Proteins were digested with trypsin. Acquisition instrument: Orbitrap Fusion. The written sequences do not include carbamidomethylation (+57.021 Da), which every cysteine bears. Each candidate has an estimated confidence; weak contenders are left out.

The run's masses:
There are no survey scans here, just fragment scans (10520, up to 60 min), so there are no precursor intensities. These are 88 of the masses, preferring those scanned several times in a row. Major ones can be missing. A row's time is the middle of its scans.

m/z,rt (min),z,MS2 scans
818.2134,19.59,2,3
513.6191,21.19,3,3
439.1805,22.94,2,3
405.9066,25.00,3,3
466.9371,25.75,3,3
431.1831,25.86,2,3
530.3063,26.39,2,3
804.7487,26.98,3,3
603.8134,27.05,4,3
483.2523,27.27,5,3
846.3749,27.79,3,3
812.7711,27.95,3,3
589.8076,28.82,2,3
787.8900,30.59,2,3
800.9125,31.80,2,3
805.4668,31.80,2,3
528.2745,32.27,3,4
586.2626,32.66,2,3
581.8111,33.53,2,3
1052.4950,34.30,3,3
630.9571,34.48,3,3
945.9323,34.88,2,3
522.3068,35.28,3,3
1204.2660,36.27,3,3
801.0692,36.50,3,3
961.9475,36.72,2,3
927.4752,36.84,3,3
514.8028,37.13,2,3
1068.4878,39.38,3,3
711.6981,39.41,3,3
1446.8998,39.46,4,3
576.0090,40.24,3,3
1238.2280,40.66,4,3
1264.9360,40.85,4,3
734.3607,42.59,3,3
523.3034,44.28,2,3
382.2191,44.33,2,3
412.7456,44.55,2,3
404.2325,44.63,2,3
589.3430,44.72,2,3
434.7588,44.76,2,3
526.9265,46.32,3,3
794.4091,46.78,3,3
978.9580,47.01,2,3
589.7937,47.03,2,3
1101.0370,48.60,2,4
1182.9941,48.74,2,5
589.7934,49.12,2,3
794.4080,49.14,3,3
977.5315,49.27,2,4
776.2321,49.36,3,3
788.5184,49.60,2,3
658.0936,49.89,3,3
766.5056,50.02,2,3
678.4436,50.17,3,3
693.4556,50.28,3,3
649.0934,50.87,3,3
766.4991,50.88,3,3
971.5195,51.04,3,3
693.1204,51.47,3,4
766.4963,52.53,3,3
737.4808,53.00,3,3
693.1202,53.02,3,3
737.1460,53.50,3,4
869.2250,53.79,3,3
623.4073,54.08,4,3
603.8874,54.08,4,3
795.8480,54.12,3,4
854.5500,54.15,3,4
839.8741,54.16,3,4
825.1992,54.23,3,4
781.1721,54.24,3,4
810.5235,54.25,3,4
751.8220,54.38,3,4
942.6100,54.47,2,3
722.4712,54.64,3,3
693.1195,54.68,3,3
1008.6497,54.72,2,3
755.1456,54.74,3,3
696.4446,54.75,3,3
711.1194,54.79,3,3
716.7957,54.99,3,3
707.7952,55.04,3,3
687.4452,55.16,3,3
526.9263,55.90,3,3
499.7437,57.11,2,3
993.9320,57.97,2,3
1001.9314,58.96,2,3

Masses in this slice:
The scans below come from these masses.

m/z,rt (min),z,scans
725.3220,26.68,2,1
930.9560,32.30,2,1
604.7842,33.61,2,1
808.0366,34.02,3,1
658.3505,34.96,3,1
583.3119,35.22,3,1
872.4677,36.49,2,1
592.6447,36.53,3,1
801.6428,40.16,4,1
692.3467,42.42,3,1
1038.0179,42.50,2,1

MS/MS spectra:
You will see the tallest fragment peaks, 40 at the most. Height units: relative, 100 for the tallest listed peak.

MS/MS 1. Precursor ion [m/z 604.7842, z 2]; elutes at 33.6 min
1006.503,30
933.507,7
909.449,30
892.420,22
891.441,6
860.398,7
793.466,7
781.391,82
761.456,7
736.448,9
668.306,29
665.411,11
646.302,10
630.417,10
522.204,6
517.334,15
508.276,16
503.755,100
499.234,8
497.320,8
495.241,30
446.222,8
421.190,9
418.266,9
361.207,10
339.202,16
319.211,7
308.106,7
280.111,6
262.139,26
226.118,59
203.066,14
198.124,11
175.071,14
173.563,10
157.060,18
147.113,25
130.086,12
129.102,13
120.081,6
Suggested sequence: SDPQLCFVDK
Estimated probability: 99%
Could also be: nothing close
Labelled peaks:
mz,ion
120.081,immonium F
129.102,y1-H2O
130.086,y1-NH3
147.113,y1
175.071,a2
198.124,PQ-CO internal
203.066,b2
226.118,PQ internal
262.139,y2
280.111,CF-CO internal
308.106,CF internal
339.202,PQL internal
361.207,y3
421.190,LCF internal
446.222,y7-H2O++
495.241,y8-NH3++
499.234,PQLC internal
503.755,y8++
508.276,y4
522.204,CFVD internal
646.302,PQLCF internal
668.306,y5
781.391,y6
891.441,y7-H2O
892.420,y7-NH3
909.449,y7
1006.503,y8

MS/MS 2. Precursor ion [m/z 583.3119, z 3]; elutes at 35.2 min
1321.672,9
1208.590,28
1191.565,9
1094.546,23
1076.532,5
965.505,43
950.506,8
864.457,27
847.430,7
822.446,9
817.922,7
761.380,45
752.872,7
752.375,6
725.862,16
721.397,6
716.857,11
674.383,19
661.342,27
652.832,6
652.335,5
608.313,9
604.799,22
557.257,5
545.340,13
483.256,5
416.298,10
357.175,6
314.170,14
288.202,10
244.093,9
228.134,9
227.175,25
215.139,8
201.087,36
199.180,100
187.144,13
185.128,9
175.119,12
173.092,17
Suggested sequence: IIAELNETW[+3.9949]EEKLR
Estimated probability: 90%
Could also be: nothing close
Labelled peaks:
mz,ion
173.092,AE-CO internal
175.119,y1
185.128,IA internal
199.180,a2
201.087,AE internal
227.175,b2
228.134,LN internal
244.093,NE internal
288.202,y2
314.170,IAE internal
357.175,ELN internal
416.298,y3
483.256,y7++
545.340,y4
604.799,y9++
652.335,y10-H2O++
652.832,y10-NH3++
661.342,y10++
674.383,y5
716.857,y11-H2O++
725.862,y11++
752.375,y12-H2O++
752.872,y12-NH3++
761.380,y12++
817.922,y13++
847.430,y6-NH3
864.457,y6
965.505,y7
1076.532,y8-H2O
1094.546,y8
1191.565,y9-NH3
1208.590,y9
1321.672,y10

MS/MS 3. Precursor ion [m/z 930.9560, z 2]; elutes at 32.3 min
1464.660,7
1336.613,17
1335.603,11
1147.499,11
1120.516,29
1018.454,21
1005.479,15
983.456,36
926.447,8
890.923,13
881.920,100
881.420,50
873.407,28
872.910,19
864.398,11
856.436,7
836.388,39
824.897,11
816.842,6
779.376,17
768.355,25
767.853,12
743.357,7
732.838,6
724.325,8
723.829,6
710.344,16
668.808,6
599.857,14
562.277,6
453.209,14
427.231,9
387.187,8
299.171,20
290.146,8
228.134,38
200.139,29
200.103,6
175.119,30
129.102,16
Suggested sequence: KIDDAEALTEEEIQEK
Estimated probability: 60%
Could also be: anything else, 40%
Labelled peaks:
mz,ion
129.102,y1-H2O
387.187,y3-NH3
743.357,b7
856.436,b8
1005.479,y8

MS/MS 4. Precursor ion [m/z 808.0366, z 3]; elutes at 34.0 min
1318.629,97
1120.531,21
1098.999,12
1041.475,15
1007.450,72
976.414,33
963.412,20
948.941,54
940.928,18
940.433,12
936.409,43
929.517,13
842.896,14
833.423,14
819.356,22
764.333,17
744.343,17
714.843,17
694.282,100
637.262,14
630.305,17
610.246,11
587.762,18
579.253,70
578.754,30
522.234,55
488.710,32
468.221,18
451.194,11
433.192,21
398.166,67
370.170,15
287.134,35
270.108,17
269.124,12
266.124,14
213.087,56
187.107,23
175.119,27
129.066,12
Suggested sequence: GAPDGQPDTHQPTIAEIGDSMER
Estimated probability: 99%
Could also be: nothing close
Labelled peaks:
mz,ion
129.066,b2
175.119,y1
213.087,PD internal
266.124,HQ internal
270.108,PDG internal
287.134,y2-NH3
370.170,a5
398.166,b5
451.194,PDTH internal
488.710,b10++
522.234,y4
579.253,PDTHQ internal
610.246,PDGQPD internal
637.262,y5
694.282,y6
714.843,y13-H2O++
842.896,y15++
936.409,y8
940.433,y17-NH3++
940.928,y17-NH3++ isotope
948.941,y17++
976.414,b10
1007.450,y9
1041.475,y19++
1098.999,y20++
1120.531,y10
1318.629,y12

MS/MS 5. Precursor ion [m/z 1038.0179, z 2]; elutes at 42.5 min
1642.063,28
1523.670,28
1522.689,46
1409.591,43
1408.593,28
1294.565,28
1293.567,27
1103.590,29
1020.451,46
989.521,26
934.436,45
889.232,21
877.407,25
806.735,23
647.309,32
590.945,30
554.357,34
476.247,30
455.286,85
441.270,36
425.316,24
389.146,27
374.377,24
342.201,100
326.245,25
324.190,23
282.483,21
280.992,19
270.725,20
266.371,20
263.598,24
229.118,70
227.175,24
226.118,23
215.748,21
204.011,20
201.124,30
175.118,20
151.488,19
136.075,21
Suggested sequence: EVLLVLDCLNQMGNTEAR
Estimated probability: 99%
Could also be: nothing close
Labelled peaks:
mz,ion
175.118,y1
201.124,a2
227.175,LL internal
229.118,b2
324.190,b3-H2O
326.245,VLL internal
342.201,b3
389.146,LDC internal
441.270,LVLD internal
455.286,b4
476.247,y4
554.357,b5
647.309,y6
1020.451,y9
1293.567,y11
1294.565,y11 isotope
1408.593,y12
1409.591,y12 isotope

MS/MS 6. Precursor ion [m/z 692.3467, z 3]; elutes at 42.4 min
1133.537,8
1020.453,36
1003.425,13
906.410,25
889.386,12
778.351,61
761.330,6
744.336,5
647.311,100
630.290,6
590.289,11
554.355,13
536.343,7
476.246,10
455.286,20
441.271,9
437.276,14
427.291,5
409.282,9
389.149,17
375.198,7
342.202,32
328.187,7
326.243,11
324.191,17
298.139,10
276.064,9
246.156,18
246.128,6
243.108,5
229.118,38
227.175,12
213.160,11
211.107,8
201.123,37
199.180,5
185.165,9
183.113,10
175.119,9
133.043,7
The same neutral mass as scan 5, at another charge and at about the same time. The peaks in common include scan 5's b2, b3, b4, b5, y1, y4, y6 and y9.
Suggested sequence: EVLLVLDCLNQMGNTEAR
Estimated probability: 99%
Could also be: nothing close
Labelled peaks:
mz,ion
133.043,immonium C(cam)
175.119,y1
185.165,VL-CO internal
199.180,LL-CO internal
201.123,a2
211.107,b2-H2O
213.160,VL internal
227.175,LL internal
229.118,b2
243.108,NQ internal
246.156,y2
276.064,DC internal
324.191,b3-H2O
326.243,VLL internal
328.187,VLD internal
342.202,b3
375.198,y3
389.149,LDC internal
427.291,a4
437.276,b4-H2O
441.271,LVLD internal
455.286,b4
476.246,y4
536.343,b5-H2O
554.355,b5
590.289,y5
630.290,y6-NH3
647.311,y6
778.351,y7
889.386,y8-NH3
906.410,y8
1003.425,y9-NH3
1020.453,y9
1133.537,y10

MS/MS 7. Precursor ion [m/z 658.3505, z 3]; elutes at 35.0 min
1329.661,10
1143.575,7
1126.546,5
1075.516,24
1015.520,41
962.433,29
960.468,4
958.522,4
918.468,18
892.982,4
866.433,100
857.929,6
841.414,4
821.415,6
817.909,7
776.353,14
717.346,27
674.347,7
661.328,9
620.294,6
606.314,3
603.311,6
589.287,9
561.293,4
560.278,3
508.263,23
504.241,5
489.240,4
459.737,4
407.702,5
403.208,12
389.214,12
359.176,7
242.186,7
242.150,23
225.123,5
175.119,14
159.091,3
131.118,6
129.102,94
Suggested sequence: IKPPAHWQPPFAVDVDR
Estimated probability: 99%
Could also be: nothing close
Labelled peaks:
mz,ion
159.091,immonium W
175.119,y1
242.186,b2
389.214,y3
403.208,PPAH internal
459.737,y8++
504.241,y4
508.263,y9++
589.287,PPAHW internal
603.311,y5
620.294,PAHWQ internal
674.347,y6
717.346,PPAHWQ internal
817.909,y14++
821.415,y7
866.433,y15++
918.468,y8
958.522,b8
1015.520,y9
1126.546,y10-NH3
1143.575,y10
1329.661,y11

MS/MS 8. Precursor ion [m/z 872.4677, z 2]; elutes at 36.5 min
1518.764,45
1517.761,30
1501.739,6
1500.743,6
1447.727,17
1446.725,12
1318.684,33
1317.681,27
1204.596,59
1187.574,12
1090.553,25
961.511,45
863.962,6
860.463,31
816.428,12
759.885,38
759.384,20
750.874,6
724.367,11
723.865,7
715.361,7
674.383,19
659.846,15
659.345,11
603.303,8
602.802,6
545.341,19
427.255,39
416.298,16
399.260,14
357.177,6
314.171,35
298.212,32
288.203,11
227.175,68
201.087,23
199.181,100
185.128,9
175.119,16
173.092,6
Against scan 2, this peptide measures about 3.99 Da lighter. The peaks in common include scan 2's b2, y1, y2, y3, y4 and y5. Moved by the same mass, divided by the ion's charge: that scan's y6 to 860.463, y7 to 961.511, y8 to 1090.553, y9 to 1204.596, y9++ to 602.802.
Suggested sequence: IIAELNETWEEKLR
Estimated probability: 99%
Could also be: nothing close
Labelled peaks:
mz,ion
173.092,AE-CO internal
175.119,y1
185.128,IA internal
199.181,a2
201.087,AE internal
227.175,b2
288.203,y2
298.212,b3
314.171,IAE internal
357.177,ELN internal
399.260,a4
416.298,y3
427.255,b4
545.341,y4
602.802,y9++
603.303,y9++ isotope
659.345,y10++
659.846,y10++ isotope
674.383,y5
723.865,y11++
724.367,y11++ isotope
750.874,y12-NH3++
759.384,y12++
860.463,y6
863.962,prec-NH3++
961.511,y7
1090.553,y8
1187.574,y9-NH3
1204.596,y9
1317.681,y10
1318.684,y10 isotope
1446.725,y11
1447.727,y11 isotope
1500.743,y12-NH3
1501.739,y12-NH3 isotope
1517.761,y12
1518.764,y12 isotope

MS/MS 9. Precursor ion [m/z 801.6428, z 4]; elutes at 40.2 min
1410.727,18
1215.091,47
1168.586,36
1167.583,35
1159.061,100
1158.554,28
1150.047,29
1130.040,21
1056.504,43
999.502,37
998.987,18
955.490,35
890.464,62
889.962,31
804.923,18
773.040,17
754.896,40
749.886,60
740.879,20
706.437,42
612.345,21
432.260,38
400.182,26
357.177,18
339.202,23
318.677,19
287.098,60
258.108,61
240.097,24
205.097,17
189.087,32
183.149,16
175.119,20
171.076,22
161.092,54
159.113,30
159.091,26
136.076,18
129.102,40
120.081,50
Suggested sequence: TSSVGNDILGFDSMGNVVNKPDHGTLDWVK as its M+1 isotope
Estimated probability: 90%
Could also be: nothing close
Labelled peaks:
mz,ion
120.081,immonium F
129.102,y1-H2O
159.091,immonium W
161.092,a2
171.076,b2-H2O
189.087,b2
205.097,GF internal
258.108,b3-H2O
287.098,GND internal
357.177,b4-H2O
400.182,GNDI internal
432.260,y3
754.896,y13++
889.962,y16++
890.464,y16++ isotope
955.490,y8
998.987,y18++
1056.504,y19++
1130.040,y20++
1150.047,y21-NH3++
1158.554,y21++
1159.061,y21++ isotope
1167.583,y10
1168.586,y10 isotope
1215.091,y22++

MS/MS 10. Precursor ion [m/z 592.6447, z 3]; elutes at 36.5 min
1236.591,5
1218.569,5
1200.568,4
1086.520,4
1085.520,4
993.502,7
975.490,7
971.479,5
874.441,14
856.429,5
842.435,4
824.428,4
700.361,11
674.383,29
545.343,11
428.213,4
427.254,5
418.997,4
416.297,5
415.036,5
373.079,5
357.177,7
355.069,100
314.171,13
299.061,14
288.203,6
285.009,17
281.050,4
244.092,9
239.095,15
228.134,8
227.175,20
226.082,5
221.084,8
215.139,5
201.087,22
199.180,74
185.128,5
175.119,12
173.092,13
Relative to scan 8, this peptide measures about 31.99 Da heavier. The peaks in common include that scan's b2, b4, y1, y2, y3, y4 and y5. Shifted by that mass: that scan's y7 to 993.502, y9 to 1236.591.
Suggested sequence: IIAELNETW[+31.9898]EEKLR
Estimated probability: 90%
Could also be: nothing close
Labelled peaks:
mz,ion
173.092,AE-CO internal
175.119,y1
185.128,IA internal
199.180,a2
201.087,AE internal
226.082,NE-H2O internal
227.175,b2
228.134,LN internal
244.092,NE internal
288.203,y2
314.171,IAE internal
357.177,ELN internal
416.297,y3
427.254,b4
428.213,AELN internal
545.343,y4
674.383,y5
874.441,y6-H2O
975.490,y7-H2O
993.502,y7
1085.520,b9-NH3
1086.520,b9-NH3 isotope
1218.569,y9-H2O
1236.591,y9

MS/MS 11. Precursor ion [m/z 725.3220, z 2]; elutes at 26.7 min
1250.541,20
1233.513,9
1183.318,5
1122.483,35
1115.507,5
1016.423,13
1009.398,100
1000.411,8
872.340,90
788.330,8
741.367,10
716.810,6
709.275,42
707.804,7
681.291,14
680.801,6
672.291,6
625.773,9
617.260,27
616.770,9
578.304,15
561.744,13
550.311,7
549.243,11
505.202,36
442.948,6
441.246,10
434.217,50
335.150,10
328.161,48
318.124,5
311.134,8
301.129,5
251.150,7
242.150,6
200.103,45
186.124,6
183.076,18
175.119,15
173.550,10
Suggested sequence: AQQLHYCDVCR
Estimated probability: 99%
Could also be: nothing close
Labelled peaks:
mz,ion
175.119,y1
183.076,b2-NH3
200.103,b2
242.150,QL internal
251.150,LH internal
301.129,HY internal
311.134,b3-NH3
318.124,y2-NH3
328.161,b3
335.150,y2
434.217,y3
441.246,b4
505.202,y7++
549.243,y4
550.311,a5
561.744,y8++
578.304,b5
616.770,y9-H2O++
617.260,y9-NH3++
625.773,y9++
680.801,y10-H2O++
681.291,y10-NH3++
709.275,y5
716.810,prec-NH3++
741.367,b6
872.340,y6
1009.398,y7
1016.423,b8
1122.483,y8
1233.513,y9-NH3
1250.541,y9

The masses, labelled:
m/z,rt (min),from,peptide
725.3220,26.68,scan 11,AQQLHYCDVCR
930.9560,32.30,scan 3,KIDDAEALTEEEIQEK (uncertain)
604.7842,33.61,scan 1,SDPQLCFVDK
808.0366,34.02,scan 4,GAPDGQPDTHQPTIAEIGDSMER
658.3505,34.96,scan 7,IKPPAHWQPPFAVDVDR
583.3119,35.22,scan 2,IIAELNETW[+3.9949]EEKLR
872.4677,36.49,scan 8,IIAELNETWEEKLR
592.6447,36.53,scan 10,IIAELNETW[+31.9898]EEKLR
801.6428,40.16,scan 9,TSSVGNDILGFDSMGNVVNKPDHGTLDWVK as its M+1 isotope
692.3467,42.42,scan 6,EVLLVLDCLNQMGNTEAR
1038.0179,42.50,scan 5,EVLLVLDCLNQMGNTEAR